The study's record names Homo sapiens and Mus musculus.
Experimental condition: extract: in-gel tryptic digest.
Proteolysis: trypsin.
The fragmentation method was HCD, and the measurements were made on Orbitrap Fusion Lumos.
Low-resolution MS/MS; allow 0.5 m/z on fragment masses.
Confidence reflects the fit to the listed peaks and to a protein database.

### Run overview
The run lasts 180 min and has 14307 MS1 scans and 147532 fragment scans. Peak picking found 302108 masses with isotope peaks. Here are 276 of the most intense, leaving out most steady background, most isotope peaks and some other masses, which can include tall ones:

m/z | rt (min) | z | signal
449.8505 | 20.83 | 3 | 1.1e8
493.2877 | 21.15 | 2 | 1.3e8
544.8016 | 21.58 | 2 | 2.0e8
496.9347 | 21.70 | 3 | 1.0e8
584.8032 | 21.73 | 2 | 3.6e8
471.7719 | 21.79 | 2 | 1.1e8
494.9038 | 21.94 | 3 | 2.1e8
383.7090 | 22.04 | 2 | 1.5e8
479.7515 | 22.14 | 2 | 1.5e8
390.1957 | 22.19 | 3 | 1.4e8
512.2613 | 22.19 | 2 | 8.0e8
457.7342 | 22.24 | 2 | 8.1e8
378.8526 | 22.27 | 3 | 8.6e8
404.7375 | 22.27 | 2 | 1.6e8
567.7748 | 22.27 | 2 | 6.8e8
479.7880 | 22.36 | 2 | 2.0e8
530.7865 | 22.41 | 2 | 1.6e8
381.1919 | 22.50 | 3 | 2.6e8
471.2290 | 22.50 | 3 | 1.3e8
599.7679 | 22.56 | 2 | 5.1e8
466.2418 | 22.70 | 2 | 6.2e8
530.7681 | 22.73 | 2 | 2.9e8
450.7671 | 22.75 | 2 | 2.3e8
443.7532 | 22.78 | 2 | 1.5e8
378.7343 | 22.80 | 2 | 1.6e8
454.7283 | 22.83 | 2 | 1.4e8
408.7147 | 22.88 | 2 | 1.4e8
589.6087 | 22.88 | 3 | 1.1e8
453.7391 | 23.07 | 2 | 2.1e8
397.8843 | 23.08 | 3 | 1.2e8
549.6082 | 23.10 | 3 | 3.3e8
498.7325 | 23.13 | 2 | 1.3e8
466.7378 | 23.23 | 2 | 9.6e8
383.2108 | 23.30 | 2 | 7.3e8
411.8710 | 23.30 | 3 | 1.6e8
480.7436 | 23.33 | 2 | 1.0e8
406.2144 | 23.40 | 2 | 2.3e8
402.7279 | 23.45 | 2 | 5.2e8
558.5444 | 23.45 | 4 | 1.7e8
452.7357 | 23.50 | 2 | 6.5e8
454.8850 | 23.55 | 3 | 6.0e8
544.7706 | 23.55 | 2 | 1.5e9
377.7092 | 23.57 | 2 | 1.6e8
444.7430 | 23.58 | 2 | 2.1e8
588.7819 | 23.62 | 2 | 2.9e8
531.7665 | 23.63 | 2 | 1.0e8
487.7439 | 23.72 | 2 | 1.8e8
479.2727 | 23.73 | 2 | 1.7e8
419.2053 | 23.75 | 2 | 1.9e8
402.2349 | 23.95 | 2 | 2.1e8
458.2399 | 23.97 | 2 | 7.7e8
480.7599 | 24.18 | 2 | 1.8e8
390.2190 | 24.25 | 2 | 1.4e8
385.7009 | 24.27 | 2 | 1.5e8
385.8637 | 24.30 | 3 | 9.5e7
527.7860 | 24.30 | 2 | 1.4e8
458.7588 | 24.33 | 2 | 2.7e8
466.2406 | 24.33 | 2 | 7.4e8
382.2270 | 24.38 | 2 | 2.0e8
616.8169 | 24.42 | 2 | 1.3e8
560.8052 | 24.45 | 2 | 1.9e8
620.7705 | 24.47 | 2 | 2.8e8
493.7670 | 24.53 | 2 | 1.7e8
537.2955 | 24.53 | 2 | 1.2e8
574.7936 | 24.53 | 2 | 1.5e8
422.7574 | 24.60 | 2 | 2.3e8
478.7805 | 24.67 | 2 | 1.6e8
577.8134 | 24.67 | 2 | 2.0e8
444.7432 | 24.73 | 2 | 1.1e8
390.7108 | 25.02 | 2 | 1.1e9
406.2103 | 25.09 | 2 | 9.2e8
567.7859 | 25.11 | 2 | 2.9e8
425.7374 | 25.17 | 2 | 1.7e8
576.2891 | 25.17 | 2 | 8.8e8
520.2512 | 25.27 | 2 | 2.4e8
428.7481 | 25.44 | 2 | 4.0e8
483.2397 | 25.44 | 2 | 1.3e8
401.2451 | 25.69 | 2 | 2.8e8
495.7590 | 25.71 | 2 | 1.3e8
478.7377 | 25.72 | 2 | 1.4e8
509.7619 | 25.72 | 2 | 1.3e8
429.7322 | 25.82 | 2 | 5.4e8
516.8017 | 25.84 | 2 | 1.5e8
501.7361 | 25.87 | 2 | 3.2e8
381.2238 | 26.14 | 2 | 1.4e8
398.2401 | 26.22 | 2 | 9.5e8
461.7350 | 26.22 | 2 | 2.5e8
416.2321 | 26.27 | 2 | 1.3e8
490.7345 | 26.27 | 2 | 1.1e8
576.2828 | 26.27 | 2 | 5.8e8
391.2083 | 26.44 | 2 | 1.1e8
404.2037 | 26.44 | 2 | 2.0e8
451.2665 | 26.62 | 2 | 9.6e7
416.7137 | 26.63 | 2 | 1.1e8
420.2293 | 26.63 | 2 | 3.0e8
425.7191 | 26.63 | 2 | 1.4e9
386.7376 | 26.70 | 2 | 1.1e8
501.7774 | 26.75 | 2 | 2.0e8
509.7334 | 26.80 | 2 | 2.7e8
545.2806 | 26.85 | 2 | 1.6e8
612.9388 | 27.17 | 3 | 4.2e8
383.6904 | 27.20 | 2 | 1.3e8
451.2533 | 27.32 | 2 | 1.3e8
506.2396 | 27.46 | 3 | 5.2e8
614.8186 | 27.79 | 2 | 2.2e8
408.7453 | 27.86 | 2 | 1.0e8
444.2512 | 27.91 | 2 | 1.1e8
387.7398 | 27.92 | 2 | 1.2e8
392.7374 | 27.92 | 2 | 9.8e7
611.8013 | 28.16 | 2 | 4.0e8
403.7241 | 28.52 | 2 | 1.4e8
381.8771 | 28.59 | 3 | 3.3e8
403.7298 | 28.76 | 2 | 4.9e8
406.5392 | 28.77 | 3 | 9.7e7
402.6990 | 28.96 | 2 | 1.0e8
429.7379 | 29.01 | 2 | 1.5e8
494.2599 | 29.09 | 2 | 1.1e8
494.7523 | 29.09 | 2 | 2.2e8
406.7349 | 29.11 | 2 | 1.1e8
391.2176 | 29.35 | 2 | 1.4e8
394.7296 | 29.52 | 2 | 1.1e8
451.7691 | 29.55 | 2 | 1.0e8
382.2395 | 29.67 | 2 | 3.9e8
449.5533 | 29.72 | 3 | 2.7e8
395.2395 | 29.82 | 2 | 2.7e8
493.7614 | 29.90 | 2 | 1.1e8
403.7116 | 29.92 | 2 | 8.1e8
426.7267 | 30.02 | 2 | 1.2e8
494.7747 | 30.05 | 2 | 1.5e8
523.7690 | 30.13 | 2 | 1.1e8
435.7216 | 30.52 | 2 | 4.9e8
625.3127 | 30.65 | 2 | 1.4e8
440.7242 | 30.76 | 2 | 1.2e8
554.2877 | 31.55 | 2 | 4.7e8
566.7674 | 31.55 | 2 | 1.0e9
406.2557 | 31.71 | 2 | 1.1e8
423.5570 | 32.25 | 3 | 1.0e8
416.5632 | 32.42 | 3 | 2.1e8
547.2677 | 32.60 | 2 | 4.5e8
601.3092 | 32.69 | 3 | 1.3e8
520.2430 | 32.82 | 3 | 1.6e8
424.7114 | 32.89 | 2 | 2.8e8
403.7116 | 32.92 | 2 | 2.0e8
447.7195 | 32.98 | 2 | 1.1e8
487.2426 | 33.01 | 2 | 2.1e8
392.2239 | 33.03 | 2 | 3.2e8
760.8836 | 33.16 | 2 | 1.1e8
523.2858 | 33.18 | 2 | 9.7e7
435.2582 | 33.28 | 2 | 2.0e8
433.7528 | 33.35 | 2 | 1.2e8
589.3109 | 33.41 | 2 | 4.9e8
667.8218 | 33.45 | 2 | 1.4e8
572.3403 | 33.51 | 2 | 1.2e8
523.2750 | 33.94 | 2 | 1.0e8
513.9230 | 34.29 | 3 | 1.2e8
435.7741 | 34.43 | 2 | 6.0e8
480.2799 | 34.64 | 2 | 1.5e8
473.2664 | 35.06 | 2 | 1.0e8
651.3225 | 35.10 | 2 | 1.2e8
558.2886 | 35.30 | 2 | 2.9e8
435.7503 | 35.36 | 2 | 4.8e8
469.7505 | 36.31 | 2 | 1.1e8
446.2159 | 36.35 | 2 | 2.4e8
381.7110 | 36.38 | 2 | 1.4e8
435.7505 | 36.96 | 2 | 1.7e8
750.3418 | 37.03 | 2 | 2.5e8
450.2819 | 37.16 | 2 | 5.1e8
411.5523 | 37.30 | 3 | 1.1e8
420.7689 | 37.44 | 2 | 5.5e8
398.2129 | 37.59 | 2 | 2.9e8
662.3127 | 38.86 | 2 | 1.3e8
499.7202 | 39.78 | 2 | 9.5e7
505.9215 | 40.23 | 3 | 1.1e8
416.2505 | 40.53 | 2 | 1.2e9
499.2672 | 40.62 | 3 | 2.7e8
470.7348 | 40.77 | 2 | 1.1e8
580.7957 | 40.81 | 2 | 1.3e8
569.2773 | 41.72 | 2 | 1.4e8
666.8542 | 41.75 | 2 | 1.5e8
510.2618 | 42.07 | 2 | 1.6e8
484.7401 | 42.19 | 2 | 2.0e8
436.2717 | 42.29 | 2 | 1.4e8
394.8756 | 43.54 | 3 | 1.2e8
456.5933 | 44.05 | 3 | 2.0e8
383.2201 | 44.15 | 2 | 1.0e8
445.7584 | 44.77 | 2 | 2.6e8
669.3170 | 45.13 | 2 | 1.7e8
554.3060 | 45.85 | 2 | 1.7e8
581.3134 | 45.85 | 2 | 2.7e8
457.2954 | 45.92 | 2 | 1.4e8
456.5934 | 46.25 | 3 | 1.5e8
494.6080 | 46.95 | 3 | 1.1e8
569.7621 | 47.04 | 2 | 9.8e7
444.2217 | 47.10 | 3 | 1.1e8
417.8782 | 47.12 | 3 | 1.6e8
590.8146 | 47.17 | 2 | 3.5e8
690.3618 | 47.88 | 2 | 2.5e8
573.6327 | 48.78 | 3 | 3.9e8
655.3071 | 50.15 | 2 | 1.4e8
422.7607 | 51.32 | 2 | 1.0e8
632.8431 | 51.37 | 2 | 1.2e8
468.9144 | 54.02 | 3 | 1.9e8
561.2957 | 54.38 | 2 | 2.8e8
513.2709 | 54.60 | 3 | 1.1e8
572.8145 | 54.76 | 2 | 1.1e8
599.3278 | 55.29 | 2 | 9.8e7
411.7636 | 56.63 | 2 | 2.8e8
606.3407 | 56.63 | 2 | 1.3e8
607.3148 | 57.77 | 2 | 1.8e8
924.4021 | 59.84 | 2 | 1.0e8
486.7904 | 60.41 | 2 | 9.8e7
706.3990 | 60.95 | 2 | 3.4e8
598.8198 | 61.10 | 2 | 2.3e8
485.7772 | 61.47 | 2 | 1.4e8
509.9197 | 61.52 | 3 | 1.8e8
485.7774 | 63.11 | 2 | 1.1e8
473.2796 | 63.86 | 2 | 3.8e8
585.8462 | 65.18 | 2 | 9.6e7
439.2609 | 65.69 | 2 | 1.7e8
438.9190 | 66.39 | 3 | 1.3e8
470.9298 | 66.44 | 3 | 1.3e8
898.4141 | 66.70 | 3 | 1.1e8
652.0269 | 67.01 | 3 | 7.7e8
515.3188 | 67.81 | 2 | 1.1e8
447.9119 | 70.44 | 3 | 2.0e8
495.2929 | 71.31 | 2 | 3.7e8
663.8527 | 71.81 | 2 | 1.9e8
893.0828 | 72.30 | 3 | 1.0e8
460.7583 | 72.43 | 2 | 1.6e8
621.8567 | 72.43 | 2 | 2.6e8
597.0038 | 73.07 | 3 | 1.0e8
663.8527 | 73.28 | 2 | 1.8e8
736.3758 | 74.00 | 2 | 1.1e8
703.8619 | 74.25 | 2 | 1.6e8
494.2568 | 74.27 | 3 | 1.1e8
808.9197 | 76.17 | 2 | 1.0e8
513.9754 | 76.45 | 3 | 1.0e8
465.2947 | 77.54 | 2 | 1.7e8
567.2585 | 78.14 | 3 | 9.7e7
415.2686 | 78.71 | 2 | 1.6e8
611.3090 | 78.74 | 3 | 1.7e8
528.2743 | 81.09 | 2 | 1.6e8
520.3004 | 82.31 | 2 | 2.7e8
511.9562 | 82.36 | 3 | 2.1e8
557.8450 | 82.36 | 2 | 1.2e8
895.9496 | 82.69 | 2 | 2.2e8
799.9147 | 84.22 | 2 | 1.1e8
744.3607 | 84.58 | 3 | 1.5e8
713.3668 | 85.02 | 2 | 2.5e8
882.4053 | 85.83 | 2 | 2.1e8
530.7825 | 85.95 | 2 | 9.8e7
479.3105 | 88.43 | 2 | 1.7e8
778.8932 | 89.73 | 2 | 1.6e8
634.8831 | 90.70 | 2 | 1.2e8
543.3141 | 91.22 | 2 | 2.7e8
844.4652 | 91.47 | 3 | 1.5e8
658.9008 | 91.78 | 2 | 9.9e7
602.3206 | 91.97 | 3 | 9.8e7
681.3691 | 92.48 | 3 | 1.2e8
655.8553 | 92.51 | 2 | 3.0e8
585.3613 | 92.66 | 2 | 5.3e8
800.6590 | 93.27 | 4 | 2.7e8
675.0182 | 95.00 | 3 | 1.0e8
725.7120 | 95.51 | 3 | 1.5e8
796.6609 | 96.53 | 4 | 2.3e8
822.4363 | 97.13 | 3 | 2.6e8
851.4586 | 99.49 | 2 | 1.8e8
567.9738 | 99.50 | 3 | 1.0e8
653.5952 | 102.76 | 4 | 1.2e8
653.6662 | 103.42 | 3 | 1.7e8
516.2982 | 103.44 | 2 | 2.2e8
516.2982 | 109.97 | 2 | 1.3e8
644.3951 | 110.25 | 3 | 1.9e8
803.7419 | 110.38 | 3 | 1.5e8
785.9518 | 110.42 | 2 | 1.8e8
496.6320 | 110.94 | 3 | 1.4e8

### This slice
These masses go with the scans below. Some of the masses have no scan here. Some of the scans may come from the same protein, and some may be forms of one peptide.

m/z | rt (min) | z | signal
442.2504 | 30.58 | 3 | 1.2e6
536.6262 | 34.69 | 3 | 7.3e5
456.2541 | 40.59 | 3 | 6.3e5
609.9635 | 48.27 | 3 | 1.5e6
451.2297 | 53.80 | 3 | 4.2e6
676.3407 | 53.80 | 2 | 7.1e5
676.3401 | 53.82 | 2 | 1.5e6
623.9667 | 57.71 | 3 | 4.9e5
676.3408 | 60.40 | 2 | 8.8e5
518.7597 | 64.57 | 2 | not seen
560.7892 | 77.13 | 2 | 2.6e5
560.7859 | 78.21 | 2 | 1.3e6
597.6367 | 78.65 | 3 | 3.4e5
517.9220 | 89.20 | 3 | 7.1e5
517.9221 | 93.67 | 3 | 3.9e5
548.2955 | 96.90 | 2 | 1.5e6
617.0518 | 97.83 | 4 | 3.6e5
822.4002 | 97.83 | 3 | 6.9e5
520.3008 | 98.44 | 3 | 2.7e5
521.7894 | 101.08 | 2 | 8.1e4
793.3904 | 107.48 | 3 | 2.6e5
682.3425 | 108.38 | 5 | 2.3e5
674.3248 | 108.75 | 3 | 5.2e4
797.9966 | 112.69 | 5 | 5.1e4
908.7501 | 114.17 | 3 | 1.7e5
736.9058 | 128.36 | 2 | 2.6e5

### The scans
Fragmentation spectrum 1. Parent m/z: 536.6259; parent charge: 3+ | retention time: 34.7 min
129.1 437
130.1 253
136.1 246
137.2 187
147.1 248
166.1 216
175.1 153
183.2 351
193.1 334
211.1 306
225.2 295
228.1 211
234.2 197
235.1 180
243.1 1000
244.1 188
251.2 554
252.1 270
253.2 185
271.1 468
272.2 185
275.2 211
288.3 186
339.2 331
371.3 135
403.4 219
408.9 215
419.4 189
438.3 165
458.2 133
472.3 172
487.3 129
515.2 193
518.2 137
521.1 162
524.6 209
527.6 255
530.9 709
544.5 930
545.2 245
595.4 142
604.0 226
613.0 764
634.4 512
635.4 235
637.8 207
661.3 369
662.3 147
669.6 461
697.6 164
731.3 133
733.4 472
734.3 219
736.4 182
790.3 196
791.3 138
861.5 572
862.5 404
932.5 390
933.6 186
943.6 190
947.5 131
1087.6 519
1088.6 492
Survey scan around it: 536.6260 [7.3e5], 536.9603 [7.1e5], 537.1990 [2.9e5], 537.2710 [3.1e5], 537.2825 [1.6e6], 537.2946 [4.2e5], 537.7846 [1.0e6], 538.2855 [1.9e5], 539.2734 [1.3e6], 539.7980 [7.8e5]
Likeliest peptide: [Acetyl]-DLLHPSLEEEKKK
Reliability: 65%
Annotated peaks: 243.1 is a2, 544.5 is y9²⁺, 613.0 is y10²⁺, 530.9 is prec-H2O³⁺, 1087.6 is y9, 271.1 is b2, 669.6 is y11²⁺, 129.1 is y1-H2O, 661.3 is y5, 147.1 is y1, 403.4 is y3, 275.2 is y2, 790.3 is y6, 521.1 is b4, 662.3 is y5 13C, 731.3 is b12²⁺, 947.5 is b8

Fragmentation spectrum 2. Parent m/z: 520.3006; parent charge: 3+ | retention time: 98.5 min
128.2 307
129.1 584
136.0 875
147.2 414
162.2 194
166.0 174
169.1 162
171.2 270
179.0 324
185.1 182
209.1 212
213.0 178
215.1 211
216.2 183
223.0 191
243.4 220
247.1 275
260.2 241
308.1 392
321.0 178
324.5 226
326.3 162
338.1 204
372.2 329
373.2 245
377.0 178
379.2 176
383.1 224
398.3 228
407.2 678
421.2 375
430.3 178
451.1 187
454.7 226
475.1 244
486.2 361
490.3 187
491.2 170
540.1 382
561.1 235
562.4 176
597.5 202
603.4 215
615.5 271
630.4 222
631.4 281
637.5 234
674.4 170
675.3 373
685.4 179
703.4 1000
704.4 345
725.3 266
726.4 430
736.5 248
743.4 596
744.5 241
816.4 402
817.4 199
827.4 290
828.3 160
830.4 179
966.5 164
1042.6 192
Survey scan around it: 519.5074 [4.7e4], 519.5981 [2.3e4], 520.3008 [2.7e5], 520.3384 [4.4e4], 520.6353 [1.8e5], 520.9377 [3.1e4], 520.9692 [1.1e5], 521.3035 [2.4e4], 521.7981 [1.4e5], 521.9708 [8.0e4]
Likeliest peptide: KTFYYLEQLILK
Reliability: 99%
Annotated peaks: 703.4 is b5, 136.0 is immonium Y, 743.4 is y6, 129.1 is y1-H2O, 147.2 is y1, 816.4 is b6, 540.1 is b4, 486.2 is y4, 704.4 is b5 13C, 372.2 is y6²⁺, 744.5 is y6 13C, 260.2 is y2, 817.4 is b6 13C, 685.4 is b5-H2O, 213.0 is b2-NH3, 377.0 is b3

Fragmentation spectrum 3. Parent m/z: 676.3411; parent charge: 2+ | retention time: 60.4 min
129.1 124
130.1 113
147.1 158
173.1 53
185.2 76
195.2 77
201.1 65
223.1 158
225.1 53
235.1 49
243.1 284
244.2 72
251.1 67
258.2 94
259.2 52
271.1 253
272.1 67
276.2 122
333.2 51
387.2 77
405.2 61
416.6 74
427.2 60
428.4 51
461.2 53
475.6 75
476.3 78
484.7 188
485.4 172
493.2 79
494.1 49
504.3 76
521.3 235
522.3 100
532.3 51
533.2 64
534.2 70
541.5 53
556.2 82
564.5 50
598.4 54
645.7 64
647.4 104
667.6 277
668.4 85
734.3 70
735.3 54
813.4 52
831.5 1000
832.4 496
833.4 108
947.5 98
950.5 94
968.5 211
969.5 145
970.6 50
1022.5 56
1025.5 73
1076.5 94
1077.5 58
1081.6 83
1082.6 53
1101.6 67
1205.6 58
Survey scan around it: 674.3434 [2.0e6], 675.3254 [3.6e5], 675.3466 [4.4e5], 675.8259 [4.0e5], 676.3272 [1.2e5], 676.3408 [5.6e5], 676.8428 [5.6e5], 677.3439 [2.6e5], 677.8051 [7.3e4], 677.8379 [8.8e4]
Likeliest peptide: [Acetyl]-DLLHPSLEEEK
Reliability: 80%
Annotated peaks: 831.5 is y7, 832.4 is y7 13C, 243.1 is a2, 667.6 is prec-H2O²⁺, 271.1 is b2, 521.3 is b4, 968.5 is y8, 484.7 is y8²⁺, 147.1 is y1, 969.5 is y8 13C, 129.1 is y1-H2O, 276.2 is y2, 647.4 is y5, 522.3 is b4 13C, 947.5 is b8, 1076.5 is b9, 950.5 is y8-H2O, 258.2 is y2-H2O, 1081.6 is y9, 387.2 is y3-H2O, 504.3 is b4-NH3, 734.3 is y6, 534.2 is y4, 405.2 is y3, 1077.5 is b9 13C, 1205.6 is b10, 541.5 is y9²⁺, 1082.6 is y9 13C, 813.4 is y7-H2O

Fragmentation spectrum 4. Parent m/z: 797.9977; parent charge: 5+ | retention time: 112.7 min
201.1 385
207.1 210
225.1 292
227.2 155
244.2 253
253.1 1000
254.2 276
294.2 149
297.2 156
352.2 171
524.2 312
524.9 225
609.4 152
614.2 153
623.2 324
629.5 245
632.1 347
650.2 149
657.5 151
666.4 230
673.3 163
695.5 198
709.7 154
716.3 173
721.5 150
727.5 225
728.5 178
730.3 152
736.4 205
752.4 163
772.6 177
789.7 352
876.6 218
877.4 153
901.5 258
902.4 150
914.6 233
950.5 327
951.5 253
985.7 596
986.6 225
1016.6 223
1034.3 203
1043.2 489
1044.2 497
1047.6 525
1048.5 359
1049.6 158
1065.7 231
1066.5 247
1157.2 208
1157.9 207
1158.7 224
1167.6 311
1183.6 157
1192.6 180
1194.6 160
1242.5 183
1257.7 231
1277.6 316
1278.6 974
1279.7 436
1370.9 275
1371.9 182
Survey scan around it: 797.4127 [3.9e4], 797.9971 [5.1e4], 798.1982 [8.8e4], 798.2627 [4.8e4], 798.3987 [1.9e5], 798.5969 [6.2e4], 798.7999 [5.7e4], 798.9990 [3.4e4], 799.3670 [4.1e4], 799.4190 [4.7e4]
Likeliest peptide: VTSAIHLIDPNTLQVADIDGSTFWSHPFNSLC[Nethylmaleimide]HPK
Reliability: 90%
Annotated peaks: 985.7 is y16²⁺, 1047.6 is b10, 1043.2 is y17²⁺, 201.1 is b2, 1048.5 is b10 13C, 632.1 is b12²⁺, 950.5 is b9, 524.2 is b10²⁺, 1167.6 is y9, 244.2 is y2, 1157.2 is y19²⁺, 1192.6 is y20²⁺, 752.4 is b14²⁺, 1183.6 is y20-H2O²⁺, 609.4 is b6 or y4

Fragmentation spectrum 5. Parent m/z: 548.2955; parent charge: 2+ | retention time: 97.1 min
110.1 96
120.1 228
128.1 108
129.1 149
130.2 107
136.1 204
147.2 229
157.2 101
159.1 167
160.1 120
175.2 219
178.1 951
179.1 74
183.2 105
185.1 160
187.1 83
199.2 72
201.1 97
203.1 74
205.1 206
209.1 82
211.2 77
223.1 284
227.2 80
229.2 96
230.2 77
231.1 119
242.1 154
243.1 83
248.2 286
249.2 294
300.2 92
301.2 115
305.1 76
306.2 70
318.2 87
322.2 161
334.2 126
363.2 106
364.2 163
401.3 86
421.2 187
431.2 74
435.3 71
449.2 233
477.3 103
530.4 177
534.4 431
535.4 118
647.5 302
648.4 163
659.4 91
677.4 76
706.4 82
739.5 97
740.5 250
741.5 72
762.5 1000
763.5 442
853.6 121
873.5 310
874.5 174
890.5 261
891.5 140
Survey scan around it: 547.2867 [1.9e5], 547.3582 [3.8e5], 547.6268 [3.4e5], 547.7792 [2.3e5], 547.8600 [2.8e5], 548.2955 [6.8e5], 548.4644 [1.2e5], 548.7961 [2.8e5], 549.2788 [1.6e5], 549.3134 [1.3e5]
Likeliest peptide: [Acetyl]-YQDILVFR
Reliability: 85%
Annotated peaks: 762.5 is y6, 178.1 is a1, 763.5 is y6 13C, 534.4 is y4, 873.5 is y7-NH3, 647.5 is y5, 890.5 is y7, 449.2 is b3, 120.1 is immonium F, 175.2 is y1, 136.1 is immonium Y, 421.2 is a3 or y3, 874.5 is y7-NH3 13C, 648.4 is y5 13C, 322.2 is y2, 891.5 is y7 13C, 334.2 is b2, 535.4 is y4 13C, 157.2 is y1-H2O, 305.1 is y2-NH3, 431.2 is b3-H2O

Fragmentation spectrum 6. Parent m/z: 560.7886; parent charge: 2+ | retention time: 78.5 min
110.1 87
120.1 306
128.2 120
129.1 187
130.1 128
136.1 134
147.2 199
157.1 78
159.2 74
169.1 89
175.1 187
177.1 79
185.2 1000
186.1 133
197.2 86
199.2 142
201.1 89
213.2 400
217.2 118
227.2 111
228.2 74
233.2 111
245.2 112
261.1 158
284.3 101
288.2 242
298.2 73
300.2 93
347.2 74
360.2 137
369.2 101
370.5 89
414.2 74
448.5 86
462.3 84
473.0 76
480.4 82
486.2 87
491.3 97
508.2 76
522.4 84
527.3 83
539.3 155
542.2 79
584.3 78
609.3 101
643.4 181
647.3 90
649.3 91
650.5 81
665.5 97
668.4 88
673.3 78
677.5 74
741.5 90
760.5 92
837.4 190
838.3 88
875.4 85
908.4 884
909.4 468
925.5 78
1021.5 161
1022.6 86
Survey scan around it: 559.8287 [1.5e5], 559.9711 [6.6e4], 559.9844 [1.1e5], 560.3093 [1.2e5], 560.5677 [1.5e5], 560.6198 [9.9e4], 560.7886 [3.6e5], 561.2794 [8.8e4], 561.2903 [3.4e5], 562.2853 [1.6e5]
Likeliest peptide: VIAC[Nethylmaleimide]FDSLK
Reliability: 99%
Annotated peaks: 185.2 is a2, 908.4 is y7, 909.4 is y7 13C, 213.2 is b2, 120.1 is immonium F, 147.2 is y1, 837.4 is y6, 129.1 is y1-H2O, 1021.5 is y8, 284.3 is b3, 609.3 is y5, 838.3 is y6 13C, 1022.6 is y8 13C, 462.3 is y4, 347.2 is y3

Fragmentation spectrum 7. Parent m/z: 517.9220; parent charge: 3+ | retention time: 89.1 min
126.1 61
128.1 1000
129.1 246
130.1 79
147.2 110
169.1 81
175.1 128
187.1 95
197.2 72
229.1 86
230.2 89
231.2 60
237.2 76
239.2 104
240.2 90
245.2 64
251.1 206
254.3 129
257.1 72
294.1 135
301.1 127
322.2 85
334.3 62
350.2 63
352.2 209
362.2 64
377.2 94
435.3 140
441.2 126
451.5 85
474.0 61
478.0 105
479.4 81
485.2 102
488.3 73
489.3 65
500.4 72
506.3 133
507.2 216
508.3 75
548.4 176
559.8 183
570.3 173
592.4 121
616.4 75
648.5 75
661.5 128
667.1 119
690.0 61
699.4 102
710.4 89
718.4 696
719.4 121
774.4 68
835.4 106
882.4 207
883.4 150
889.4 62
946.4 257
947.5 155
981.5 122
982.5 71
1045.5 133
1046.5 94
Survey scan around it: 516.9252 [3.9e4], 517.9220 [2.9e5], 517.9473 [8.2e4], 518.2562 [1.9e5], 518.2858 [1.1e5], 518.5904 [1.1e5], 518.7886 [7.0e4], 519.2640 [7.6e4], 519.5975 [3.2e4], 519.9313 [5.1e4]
Likeliest peptide: [Acetyl]-LTLHVGDGFEFM[Oxidation]K
Reliability: 80%
Annotated peaks: 128.1 is a1, 946.4 is y8, 507.2 is b4, 352.2 is b3-H2O, 570.3 is y4, 947.5 is y8 13C, 294.1 is y2, 1045.5 is y9, 254.3 is b4²⁺, 441.2 is y3, 147.2 is y1, 835.4 is b8, 239.2 is b2-H2O, 1046.5 is y9 13C, 229.1 is a2, 508.3 is b4 13C, 648.5 is y11²⁺, 257.1 is b2, 774.4 is y6, 889.4 is y7, 690.0 is y12-H2O²⁺

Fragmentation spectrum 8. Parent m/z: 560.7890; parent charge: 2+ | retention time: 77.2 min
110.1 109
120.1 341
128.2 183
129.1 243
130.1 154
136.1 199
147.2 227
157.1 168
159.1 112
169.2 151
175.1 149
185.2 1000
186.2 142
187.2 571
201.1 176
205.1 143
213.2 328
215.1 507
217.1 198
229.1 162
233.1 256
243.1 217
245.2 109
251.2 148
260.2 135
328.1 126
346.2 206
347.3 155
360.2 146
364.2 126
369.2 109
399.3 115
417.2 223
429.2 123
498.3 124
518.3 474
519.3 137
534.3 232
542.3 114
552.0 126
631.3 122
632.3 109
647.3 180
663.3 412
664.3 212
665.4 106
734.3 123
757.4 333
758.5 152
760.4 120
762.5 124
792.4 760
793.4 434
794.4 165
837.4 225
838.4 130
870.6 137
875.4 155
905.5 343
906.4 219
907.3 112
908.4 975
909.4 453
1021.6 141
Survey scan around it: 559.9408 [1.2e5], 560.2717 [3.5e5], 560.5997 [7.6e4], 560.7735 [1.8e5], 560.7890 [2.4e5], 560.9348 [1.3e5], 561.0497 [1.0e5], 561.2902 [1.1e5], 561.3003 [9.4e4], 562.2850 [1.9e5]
The same precursor as scan 6. Shared peaks include scan 6's b2, y1, y6, y7 and y8.
Likeliest peptide: VIAC[Nethylmaleimide]FDSLK
Reliability: 98%
Annotated peaks: 185.2 is a2, 908.4 is y7, 909.4 is y7 13C, 120.1 is immonium F, 213.2 is b2, 129.1 is y1-H2O, 147.2 is y1, 837.4 is y6, 243.1 is y2-NH3, 1021.6 is y8, 260.2 is y2, 838.4 is y6 13C, 552.0 is prec-H2O²⁺

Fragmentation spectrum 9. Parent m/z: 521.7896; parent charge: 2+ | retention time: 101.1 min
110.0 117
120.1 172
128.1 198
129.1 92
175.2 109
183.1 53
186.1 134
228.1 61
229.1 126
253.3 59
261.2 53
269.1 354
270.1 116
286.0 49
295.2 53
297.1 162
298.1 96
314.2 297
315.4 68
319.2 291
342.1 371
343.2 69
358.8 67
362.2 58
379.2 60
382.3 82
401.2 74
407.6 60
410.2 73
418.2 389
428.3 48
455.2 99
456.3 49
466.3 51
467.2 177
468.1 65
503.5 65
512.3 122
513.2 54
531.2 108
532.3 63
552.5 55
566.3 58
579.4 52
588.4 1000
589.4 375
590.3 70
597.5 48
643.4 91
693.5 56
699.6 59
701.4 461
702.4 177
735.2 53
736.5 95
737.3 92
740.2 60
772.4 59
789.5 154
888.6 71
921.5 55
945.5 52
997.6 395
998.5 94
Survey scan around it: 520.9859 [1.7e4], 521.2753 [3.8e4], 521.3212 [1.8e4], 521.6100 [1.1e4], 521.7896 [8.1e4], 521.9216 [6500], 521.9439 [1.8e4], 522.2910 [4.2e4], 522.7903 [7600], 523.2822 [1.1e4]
Likeliest peptide: C[Nethylmaleimide]LLGIVGSR
Reliability: 99%
Annotated peaks: 588.4 is y6, 701.4 is y7, 418.2 is y4, 589.4 is y6 13C, 342.1 is b2, 314.2 is a2, 319.2 is y3, 702.4 is y7 13C, 512.3 is b4, 175.2 is y1, 531.2 is y5, 455.2 is b3, 401.2 is y4-NH3, 513.2 is b4 13C

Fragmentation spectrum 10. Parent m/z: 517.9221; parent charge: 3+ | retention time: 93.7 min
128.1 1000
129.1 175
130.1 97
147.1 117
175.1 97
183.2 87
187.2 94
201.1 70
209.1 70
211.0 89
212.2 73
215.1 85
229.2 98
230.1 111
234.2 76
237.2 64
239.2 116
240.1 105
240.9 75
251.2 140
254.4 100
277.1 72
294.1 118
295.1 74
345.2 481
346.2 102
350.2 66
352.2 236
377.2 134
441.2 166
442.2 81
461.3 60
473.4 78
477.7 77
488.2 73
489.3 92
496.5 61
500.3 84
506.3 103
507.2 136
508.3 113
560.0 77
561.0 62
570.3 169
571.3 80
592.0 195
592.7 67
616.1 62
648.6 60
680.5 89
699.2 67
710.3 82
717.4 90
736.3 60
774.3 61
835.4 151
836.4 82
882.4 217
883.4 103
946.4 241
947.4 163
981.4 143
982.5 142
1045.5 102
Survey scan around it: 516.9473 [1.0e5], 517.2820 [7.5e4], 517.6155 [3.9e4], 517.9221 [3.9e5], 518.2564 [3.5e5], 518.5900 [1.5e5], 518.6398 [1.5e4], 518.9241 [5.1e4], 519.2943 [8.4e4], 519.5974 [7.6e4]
Likeliest peptide: [Acetyl]-LTLHVGDGFEFM[Oxidation]K
Reliability: 80%
Annotated peaks: 128.1 is a1, 946.4 is y8, 352.2 is b3-H2O, 592.0 is y10²⁺, 570.3 is y4, 441.2 is y3, 947.4 is y8 13C, 835.4 is b8, 507.2 is b4, 294.1 is y2, 147.1 is y1, 239.2 is b2-H2O, 1045.5 is y9, 254.4 is b4²⁺, 229.2 is a2, 489.3 is b4-H2O, 717.4 is y5, 836.4 is b8 13C, 571.3 is y4 13C, 277.1 is y2-NH3, 774.3 is y6, 648.6 is y11²⁺

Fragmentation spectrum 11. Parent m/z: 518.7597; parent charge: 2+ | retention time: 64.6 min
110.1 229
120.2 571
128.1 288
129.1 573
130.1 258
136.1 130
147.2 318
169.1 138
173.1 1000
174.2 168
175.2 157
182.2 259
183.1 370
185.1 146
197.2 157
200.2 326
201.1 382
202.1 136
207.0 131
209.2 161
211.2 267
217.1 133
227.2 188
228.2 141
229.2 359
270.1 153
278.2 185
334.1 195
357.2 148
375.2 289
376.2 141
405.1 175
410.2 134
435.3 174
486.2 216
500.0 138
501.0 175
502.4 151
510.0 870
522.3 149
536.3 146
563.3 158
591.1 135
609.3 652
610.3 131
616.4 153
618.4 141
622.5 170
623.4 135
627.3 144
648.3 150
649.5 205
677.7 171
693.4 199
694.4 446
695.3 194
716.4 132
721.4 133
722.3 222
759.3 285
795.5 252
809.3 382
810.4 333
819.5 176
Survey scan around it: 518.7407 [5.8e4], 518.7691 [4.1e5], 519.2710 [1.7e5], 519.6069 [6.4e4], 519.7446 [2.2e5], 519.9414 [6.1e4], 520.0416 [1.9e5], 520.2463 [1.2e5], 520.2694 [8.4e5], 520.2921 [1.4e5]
Likeliest peptide: QVSISFC[Nethylmaleimide]K
Reliability: 98%
Annotated peaks: 510.0 is prec-H2O²⁺, 609.3 is y4, 129.1 is y1-H2O, 120.2 is immonium F, 809.3 is y6, 200.2 is a2, 147.2 is y1, 375.2 is y2, 211.2 is b2-NH3, 722.3 is y5, 522.3 is y3, 228.2 is b2, 410.2 is b4-H2O, 610.3 is y4 13C

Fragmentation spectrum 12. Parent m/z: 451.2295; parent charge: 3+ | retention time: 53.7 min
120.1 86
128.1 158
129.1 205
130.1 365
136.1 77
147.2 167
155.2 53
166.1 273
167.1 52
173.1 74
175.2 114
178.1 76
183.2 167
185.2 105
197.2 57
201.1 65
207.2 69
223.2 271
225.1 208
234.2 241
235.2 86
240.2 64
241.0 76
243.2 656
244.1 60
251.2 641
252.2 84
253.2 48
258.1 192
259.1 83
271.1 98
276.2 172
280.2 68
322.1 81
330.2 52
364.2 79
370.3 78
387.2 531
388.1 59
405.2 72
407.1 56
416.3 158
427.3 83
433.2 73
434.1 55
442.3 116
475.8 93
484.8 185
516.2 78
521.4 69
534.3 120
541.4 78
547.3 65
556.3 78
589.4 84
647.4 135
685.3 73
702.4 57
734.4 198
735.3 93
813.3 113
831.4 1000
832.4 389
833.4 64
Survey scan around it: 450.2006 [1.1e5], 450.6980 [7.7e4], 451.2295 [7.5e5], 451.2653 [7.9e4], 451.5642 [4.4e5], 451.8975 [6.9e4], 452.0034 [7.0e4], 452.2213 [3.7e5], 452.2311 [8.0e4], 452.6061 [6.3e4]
Likeliest peptide: [Acetyl]-DLLHPSLEEEK
Reliability: 85%
Annotated peaks: 831.4 is y7, 243.2 is a2, 387.2 is y3-H2O, 832.4 is y7 13C, 130.1 is a1, 129.1 is y1-H2O, 734.4 is y6, 258.1 is y2-H2O, 484.8 is y8²⁺, 276.2 is y2, 147.2 is y1, 416.3 is y7²⁺, 647.4 is y5, 534.3 is y4, 271.1 is b2, 735.3 is y6 13C, 475.8 is y8-H2O²⁺, 541.4 is y9²⁺, 516.2 is y4-H2O, 405.2 is y3, 521.4 is b4, 388.1 is y3-H2O 13C

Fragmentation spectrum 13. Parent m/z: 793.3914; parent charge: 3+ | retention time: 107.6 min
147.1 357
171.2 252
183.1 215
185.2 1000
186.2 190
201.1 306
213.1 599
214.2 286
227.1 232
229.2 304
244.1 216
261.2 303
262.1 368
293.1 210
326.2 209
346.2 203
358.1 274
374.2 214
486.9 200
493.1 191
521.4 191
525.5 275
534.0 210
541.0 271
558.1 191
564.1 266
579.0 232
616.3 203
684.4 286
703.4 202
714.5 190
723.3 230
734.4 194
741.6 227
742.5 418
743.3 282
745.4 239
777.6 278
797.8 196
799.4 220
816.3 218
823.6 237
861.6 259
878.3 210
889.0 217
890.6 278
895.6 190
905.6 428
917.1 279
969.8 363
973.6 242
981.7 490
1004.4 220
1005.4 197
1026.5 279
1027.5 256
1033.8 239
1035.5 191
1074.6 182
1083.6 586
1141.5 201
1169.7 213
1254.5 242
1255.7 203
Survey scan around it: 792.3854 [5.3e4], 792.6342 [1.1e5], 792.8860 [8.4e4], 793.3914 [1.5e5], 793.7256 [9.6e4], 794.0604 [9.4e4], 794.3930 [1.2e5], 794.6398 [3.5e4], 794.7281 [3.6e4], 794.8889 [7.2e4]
Likeliest peptide: LVVEEYYEVLDHC[Nethylmaleimide]SSILNK
Reliability: 99%
Annotated peaks: 185.2 is a2, 213.1 is b2, 1083.6 is y17²⁺, 969.8 is y15²⁺, 147.1 is y1, 261.2 is y2, 1026.5 is y8, 1254.5 is y10, 745.4 is b12²⁺, 823.6 is y13²⁺, 244.1 is y2-NH3 or y4²⁺, 374.2 is y3, 878.3 is b7-H2O, 1255.7 is y10 13C, 1141.5 is y9

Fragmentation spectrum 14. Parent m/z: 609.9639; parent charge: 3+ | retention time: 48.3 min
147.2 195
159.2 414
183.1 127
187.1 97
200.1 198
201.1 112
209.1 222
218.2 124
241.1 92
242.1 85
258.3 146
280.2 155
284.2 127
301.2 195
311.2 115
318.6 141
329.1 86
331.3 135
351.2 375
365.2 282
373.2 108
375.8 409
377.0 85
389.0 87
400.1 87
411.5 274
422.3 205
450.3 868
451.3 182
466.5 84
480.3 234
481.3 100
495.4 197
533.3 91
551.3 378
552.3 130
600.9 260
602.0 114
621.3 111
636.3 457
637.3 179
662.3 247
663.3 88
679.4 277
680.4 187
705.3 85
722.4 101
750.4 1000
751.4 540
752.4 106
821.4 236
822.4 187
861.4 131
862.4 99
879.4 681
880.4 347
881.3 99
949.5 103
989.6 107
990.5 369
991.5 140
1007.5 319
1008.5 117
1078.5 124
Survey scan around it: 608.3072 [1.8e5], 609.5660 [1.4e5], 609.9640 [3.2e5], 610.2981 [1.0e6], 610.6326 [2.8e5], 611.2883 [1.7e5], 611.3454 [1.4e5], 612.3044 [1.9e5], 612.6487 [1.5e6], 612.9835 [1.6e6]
Likeliest peptide: AHAAVWNAQEAQADFAK
Reliability: 99%
Annotated peaks: 750.4 is y7 or b7, 450.3 is b5, 879.4 is y8, 636.3 is b6, 159.2 is immonium W, 375.8 is b7²⁺ or y7²⁺, 551.3 is y5, 351.2 is b4, 880.4 is y8 13C, 1007.5 is y9, 365.2 is y3, 679.4 is y6, 411.5 is b8²⁺, 662.3 is y6-NH3, 821.4 is b8, 480.3 is y4, 209.1 is b2, 422.3 is a5, 147.2 is y1, 451.3 is b5 13C, 637.3 is b6 13C, 280.2 is b3, 861.4 is y8-H2O, 552.3 is y5 13C, 183.1 is y3²⁺, 218.2 is y2, 1078.5 is y10 or b10, 1008.5 is y9 13C, 949.5 is b9, 722.4 is a7, 481.3 is y4 13C, 533.3 is y5-H2O, 663.3 is y6-NH3 13C

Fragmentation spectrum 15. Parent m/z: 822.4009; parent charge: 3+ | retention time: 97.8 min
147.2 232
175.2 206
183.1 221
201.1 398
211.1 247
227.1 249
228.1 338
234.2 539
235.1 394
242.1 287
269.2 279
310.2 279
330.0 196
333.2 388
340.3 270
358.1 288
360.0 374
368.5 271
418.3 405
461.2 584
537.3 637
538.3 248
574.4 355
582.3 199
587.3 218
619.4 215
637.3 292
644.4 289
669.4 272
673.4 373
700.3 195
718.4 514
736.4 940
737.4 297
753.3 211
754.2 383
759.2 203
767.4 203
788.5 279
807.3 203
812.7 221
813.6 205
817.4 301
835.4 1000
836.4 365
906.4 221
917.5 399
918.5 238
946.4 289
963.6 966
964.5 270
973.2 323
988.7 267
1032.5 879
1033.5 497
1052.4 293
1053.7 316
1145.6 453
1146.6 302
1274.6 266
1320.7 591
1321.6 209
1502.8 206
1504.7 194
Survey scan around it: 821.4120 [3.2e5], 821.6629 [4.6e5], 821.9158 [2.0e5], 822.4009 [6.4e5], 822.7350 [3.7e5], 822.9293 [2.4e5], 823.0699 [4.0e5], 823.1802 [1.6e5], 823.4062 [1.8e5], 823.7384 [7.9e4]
Likeliest peptide: HPSVESVVQC[Nethylmaleimide]EIDEDVIQVSK
Reliability: 99%
Annotated peaks: 835.4 is b8, 963.6 is b9, 736.4 is b7, 1032.5 is y9, 1320.7 is b11, 461.2 is y4, 234.2 is y2, 1033.5 is y9 13C, 1145.6 is y10, 418.3 is b8²⁺, 917.5 is y8, 333.2 is y3, 673.4 is y6, 836.4 is b8 13C, 574.4 is y5, 1146.6 is y10 13C, 817.4 is b8-H2O, 737.4 is b7 13C, 637.3 is b6, 946.4 is b16²⁺ or b9-NH3, 788.5 is y7, 964.5 is b9 13C, 1274.6 is y11, 211.1 is b4²⁺, 918.5 is y8 13C, 147.2 is y1, 906.4 is y15-NH3²⁺ or y15-H2O²⁺, 587.3 is b10-H2O²⁺, 619.4 is b6-H2O, 1321.6 is b11 13C, 1502.8 is y12

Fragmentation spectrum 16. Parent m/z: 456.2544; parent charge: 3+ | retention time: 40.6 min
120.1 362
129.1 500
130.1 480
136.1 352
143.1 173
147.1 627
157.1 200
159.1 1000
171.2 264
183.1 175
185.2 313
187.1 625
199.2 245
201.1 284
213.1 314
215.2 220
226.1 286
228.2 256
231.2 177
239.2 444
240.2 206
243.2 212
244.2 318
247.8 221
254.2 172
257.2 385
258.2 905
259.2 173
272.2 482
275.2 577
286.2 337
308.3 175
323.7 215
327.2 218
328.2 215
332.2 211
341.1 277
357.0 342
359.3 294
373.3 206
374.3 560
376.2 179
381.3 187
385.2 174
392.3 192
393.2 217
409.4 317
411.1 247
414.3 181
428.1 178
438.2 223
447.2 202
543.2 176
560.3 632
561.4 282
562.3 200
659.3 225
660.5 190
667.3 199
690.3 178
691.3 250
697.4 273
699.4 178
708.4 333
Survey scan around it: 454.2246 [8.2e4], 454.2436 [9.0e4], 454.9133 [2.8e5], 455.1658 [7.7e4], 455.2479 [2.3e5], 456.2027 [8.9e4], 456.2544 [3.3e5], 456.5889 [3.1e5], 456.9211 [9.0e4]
Likeliest peptide: [Acetyl]-KHTLGEVWVQK
Reliability: 85%
Annotated peaks: 159.1 is immonium W, 560.3 is y4, 147.1 is y1, 275.2 is y2, 374.3 is y3, 129.1 is y1-H2O, 708.4 is b6, 409.4 is b3, 171.2 is b1, 659.3 is y5, 381.3 is a3, 690.3 is b6-H2O, 308.3 is b2, 143.1 is a1

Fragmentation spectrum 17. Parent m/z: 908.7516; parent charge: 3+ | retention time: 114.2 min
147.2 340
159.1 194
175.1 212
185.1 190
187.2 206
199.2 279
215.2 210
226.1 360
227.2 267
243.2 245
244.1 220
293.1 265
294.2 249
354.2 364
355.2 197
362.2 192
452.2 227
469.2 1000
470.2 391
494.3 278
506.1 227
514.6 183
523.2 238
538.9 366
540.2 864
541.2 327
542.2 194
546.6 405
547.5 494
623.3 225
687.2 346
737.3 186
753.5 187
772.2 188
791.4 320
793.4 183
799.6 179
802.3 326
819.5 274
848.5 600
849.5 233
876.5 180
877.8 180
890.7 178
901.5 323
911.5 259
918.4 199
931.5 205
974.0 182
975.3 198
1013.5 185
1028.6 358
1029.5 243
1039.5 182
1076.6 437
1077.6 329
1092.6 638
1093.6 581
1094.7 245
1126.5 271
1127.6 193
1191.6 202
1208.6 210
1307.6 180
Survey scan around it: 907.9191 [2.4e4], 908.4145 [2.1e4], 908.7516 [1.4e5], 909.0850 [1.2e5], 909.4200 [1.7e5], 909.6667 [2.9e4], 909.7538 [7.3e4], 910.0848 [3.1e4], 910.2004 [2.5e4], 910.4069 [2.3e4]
Likeliest peptide: [Gln->pyro-Glu]-QNQDAFDVIITDSSDPM[Oxidation]GPAESLFK
Reliability: 99%
Annotated peaks: 469.2 is b4, 540.2 is b5, 1092.6 is y10, 848.5 is y8, 470.2 is b4 13C, 354.2 is b3, 226.1 is b2, 687.2 is b6, 147.2 is y1, 541.2 is b5 13C, 802.3 is b7, 901.5 is b8, 791.4 is y7, 494.3 is y4, 294.2 is y2, 523.2 is b5-NH3, 849.5 is y8 13C, 452.2 is b4-NH3, 623.3 is y5, 799.6 is y15²⁺

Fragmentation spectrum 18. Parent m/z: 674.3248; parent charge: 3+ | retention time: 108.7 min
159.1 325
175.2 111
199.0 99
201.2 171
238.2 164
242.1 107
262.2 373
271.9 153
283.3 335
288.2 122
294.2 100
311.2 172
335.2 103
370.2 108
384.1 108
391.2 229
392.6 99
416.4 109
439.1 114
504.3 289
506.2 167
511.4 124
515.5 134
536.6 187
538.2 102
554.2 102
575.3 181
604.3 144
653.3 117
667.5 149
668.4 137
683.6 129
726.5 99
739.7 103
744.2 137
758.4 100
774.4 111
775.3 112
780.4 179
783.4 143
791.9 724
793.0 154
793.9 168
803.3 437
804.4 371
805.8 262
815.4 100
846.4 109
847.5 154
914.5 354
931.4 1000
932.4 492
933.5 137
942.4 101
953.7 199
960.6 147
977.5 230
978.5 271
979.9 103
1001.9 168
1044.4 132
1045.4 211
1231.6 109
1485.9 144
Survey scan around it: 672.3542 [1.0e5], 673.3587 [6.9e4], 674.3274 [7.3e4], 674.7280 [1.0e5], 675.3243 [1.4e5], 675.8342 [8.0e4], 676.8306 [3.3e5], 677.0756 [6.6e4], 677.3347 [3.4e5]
Likeliest peptide: YFQPPGTWIQC[Nethylmaleimide]ALESR
Reliability: 99%
Annotated peaks: 931.4 is y7, 791.9 is y13²⁺, 932.4 is y7 13C, 803.3 is y6, 262.2 is y2, 283.3 is a2, 159.1 is immonium W, 504.3 is y4, 977.5 is b8, 391.2 is y3, 575.3 is y5, 311.2 is b2, 1044.4 is y8, 288.2 is y5²⁺, 439.1 is b3, 175.2 is y1, 774.4 is b7-NH3

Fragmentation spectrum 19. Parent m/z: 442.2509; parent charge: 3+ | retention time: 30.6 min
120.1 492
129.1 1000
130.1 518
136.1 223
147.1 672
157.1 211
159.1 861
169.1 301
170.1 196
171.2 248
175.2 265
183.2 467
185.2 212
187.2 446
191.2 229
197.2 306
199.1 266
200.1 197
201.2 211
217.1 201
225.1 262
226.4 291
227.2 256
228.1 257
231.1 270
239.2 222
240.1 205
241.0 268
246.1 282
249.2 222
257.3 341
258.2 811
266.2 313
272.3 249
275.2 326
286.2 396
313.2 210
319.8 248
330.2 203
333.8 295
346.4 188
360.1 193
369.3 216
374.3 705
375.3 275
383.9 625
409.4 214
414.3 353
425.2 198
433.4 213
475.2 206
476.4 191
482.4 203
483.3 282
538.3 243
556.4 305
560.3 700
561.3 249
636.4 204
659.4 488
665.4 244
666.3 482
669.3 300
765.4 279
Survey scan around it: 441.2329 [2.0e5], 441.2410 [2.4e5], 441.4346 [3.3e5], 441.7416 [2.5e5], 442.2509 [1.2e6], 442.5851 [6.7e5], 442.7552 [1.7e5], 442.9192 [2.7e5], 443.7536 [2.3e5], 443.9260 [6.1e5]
Relative to scan 16, this peptide measures about 42.01 Da lighter. Recurring here: scan 16's y1, y2, y3, y4 and y5. Shifted by that mass: that scan's b2 to 266.2, b6 to 666.3.
Likeliest peptide: KHTLGEVWVQK
Reliability: 99%
Annotated peaks: 129.1 is y1-H2O, 159.1 is immonium W, 374.3 is y3, 560.3 is y4, 147.1 is y1, 659.4 is y5, 666.3 is b6, 275.2 is y2, 266.2 is b2, 333.8 is b6²⁺, 765.4 is b7, 561.3 is y4 13C, 249.2 is b2-NH3, 330.2 is y5²⁺

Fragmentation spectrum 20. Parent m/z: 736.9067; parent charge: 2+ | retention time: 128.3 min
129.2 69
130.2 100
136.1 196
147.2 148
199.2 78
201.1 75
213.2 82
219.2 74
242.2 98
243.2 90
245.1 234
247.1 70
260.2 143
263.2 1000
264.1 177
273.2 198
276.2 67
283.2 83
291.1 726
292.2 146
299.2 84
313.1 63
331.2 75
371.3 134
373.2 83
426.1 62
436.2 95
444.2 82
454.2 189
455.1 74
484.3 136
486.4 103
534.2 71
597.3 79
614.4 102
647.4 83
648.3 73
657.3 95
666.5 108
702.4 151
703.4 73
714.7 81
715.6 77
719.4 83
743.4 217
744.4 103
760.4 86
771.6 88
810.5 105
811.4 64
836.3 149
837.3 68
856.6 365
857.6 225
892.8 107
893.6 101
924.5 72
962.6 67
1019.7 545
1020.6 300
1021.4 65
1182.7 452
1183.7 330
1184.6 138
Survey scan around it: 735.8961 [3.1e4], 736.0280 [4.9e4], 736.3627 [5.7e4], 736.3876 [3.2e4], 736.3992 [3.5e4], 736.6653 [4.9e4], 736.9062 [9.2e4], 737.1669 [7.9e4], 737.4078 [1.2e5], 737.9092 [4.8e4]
Against scan 2, the neutral mass is about 86.08 Da lighter. The peaks in common include scan 2's y1, y2, y4 and y6. Moved by the same mass: that scan's b3 to 291.1 (b2 here), b4 to 454.2 (b3 here).
Likeliest peptide: [Acetyl]-TFYYLEQLILK
Reliability: 70%
Annotated peaks: 263.2 is a2, 291.1 is b2, 1019.7 is y8, 1182.7 is y9, 856.6 is y7, 1183.7 is y9 13C, 1020.6 is y8 13C, 857.6 is y7 13C, 743.4 is y6, 273.2 is b2-H2O, 136.1 is immonium Y, 454.2 is b3, 702.4 is a5, 147.2 is y1, 260.2 is y2, 744.4 is y6 13C, 486.4 is y4, 614.4 is y5, 242.2 is y2-H2O, 436.2 is b3-H2O, 373.2 is y3, 597.3 is y5-NH3, 455.1 is b3 13C, 129.2 is y1-H2O, 426.1 is a3

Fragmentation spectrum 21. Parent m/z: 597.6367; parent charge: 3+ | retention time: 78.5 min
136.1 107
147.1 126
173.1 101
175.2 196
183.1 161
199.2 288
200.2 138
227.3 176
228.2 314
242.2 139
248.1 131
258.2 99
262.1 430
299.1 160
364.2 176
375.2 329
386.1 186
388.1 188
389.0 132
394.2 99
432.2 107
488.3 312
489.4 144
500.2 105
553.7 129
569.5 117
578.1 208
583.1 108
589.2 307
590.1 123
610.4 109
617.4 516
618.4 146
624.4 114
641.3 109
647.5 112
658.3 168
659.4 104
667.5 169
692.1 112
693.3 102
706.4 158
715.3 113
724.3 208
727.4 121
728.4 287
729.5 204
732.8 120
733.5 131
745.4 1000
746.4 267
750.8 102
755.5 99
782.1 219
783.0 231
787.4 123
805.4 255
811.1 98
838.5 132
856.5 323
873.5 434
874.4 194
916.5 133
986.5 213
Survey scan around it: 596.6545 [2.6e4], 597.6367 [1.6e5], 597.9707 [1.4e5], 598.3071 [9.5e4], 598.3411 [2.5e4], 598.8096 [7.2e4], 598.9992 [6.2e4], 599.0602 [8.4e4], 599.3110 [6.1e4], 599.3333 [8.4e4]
Likeliest peptide: LNATEEM[Oxidation]LQQELLSR
Reliability: 99%
Annotated peaks: 745.4 is y6, 617.4 is y5, 873.5 is y7, 262.1 is y2, 375.2 is y3, 856.5 is y7-NH3, 228.2 is b2, 488.3 is y4, 728.4 is y6-NH3, 746.4 is y6 13C, 805.4 is b7, 986.5 is y8, 175.2 is y1, 874.4 is y7 13C, 658.3 is b6, 299.1 is b3, 618.4 is y5 13C, 727.4 is y6-H2O, 641.3 is b6-NH3

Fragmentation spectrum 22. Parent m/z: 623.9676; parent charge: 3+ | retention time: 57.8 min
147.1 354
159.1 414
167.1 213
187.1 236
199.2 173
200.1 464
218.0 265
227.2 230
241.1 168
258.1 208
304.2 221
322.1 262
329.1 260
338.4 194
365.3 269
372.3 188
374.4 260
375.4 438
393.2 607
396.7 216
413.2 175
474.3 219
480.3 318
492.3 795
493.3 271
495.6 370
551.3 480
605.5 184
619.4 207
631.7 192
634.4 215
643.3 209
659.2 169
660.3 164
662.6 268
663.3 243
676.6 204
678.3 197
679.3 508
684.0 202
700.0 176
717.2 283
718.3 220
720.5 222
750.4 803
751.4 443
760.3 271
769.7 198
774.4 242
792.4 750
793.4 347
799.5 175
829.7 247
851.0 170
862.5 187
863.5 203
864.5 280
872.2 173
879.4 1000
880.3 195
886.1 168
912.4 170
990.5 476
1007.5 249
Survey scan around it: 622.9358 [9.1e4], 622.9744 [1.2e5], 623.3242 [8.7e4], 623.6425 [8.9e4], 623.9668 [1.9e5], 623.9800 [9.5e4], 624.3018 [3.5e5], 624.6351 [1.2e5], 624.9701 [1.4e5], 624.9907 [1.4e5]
Relative to scan 14, the neutral mass is about 42.01 Da heavier. Recurring here: that scan's y1, y2, y3, y4, y5, y6, y8 and y9. Shifted by that mass: scan 14's b3 to 322.1, b4 to 393.2, b5 to 492.3, b6 to 678.3, b8 to 863.5.
Likeliest peptide: [Acetyl]-AHAAVWNAQEAQADFAK
Reliability: 85%
Annotated peaks: 879.4 is y8, 750.4 is y7, 492.3 is b5, 792.4 is b7, 393.2 is b4, 679.3 is y6, 551.3 is y5, 200.1 is y2-H2O, 751.4 is y7 13C, 159.1 is immonium W, 147.1 is y1, 793.4 is b7 13C, 480.3 is y4, 493.3 is b5 13C, 365.3 is y3, 218.0 is y2, 322.1 is b3, 1007.5 is y9, 774.4 is b7-H2O, 474.3 is b5-H2O, 396.7 is b7²⁺, 863.5 is b8, 678.3 is b6, 880.3 is y8 13C, 862.5 is b16²⁺

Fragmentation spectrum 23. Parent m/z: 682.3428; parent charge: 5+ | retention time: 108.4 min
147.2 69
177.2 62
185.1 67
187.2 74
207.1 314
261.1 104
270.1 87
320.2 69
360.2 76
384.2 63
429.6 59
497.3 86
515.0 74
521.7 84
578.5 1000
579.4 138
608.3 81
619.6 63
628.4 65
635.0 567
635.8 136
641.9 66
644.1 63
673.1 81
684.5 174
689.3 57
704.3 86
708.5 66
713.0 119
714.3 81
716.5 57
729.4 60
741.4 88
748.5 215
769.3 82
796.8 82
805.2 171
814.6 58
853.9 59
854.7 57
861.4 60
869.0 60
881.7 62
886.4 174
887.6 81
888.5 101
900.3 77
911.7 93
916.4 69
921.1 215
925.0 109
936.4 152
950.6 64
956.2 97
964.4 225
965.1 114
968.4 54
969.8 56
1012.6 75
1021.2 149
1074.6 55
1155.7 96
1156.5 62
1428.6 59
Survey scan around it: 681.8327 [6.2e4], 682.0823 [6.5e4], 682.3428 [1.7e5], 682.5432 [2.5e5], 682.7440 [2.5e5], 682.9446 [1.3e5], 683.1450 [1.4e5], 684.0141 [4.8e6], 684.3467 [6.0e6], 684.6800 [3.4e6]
Likeliest peptide: THLGHLLNPGDLVLGFDLANC[Nethylmaleimide]NLNDEHVNK
Reliability: 99%
Annotated peaks: 578.5 is b11²⁺, 635.0 is b12²⁺, 964.4 is y16²⁺, 748.5 is y12²⁺, 886.4 is b8, 684.5 is b13²⁺, 805.2 is y13²⁺, 936.4 is y15²⁺, 1021.2 is y17²⁺, 713.0 is y11²⁺, 261.1 is y2, 1155.7 is b11, 741.4 is y6, 497.3 is y4, 769.3 is b15²⁺, 608.3 is y5-H2O, 714.3 is y18³⁺, 360.2 is y3, 147.2 is y1, 950.6 is y8-H2O, 968.4 is y8

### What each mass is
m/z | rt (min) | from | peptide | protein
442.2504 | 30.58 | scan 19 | KHTLGEVWVQK | NMD3
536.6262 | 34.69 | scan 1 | [Acetyl]-DLLHPSLEEEKKK (uncertain) | RPS27L, if the peptide is right
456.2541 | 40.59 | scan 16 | [Acetyl]-KHTLGEVWVQK | NMD3
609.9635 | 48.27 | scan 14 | AHAAVWNAQEAQADFAK | AIP
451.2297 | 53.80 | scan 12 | [Acetyl]-DLLHPSLEEEK | RPS27L
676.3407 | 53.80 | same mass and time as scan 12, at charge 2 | [Acetyl]-DLLHPSLEEEK | RPS27L
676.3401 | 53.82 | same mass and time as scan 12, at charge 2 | [Acetyl]-DLLHPSLEEEK | RPS27L
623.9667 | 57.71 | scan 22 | [Acetyl]-AHAAVWNAQEAQADFAK | AIP
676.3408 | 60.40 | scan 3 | [Acetyl]-DLLHPSLEEEK (uncertain) | RPS27L, if the peptide is right
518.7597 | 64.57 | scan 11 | QVSISFC[Nethylmaleimide]K | NMD3
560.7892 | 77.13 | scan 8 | VIAC[Nethylmaleimide]FDSLK | MBNL1 (or a close relative)
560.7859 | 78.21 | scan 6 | VIAC[Nethylmaleimide]FDSLK | MBNL1 (or a close relative)
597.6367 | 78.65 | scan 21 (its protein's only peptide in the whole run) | LNATEEM[Oxidation]LQQELLSR | Ppfibp1 (rests on one peptide)
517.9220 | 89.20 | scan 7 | [Acetyl]-LTLHVGDGFEFM[Oxidation]K (uncertain) | SRM, if the peptide is right
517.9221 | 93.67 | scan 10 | [Acetyl]-LTLHVGDGFEFM[Oxidation]K (uncertain) | SRM, if the peptide is right
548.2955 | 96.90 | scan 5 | [Acetyl]-YQDILVFR | SRM
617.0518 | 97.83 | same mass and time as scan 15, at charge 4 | HPSVESVVQC[Nethylmaleimide]EIDEDVIQVSK | SRM
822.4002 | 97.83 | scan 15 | HPSVESVVQC[Nethylmaleimide]EIDEDVIQVSK | SRM
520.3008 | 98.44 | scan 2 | KTFYYLEQLILK | NMD3
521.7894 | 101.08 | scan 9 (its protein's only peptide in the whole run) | C[Nethylmaleimide]LLGIVGSR | SH3RF1 (rests on one peptide)
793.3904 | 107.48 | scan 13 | LVVEEYYEVLDHC[Nethylmaleimide]SSILNK | AIP
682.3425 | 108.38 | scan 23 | THLGHLLNPGDLVLGFDLANC[Nethylmaleimide]NLNDEHVNK | NMD3
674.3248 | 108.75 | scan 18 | YFQPPGTWIQC[Nethylmaleimide]ALESR | NMD3
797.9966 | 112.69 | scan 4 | VTSAIHLIDPNTLQVADIDGSTFWSHPFNSLC[Nethylmaleimide]HPK | NMD3
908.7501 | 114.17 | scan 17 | [Gln->pyro-Glu]-QNQDAFDVIITDSSDPM[Oxidation]GPAESLFK | SRM
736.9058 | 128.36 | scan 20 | [Acetyl]-TFYYLEQLILK (uncertain) | NMD3, if the peptide is right

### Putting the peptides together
- Scans 2, 4, 11, 16, 18, 19 and 23: 6 peptides of 60S ribosomal export protein NMD3 (NMD3, Q96D46, Homo sapiens). These scans cover residues 49-56, 61-76, 167-178, 277-311, 339-349 and 363-392 of its 503 residues. Scan 20 may belong here too.
- Scans 5, 15 and 17: 3 peptides of Spermidine synthase (SRM, P19623, Homo sapiens). These scans cover residues 48-55, 114-134 and 162-186 of its 302 residues. Scans 7 and 10 may belong here too.
- Scans 13, 14 and 22: 2 peptides of AH receptor-interacting protein (AIP, O00170, Homo sapiens). These scans cover residues 242-260 and 274-290 of its 330 residues.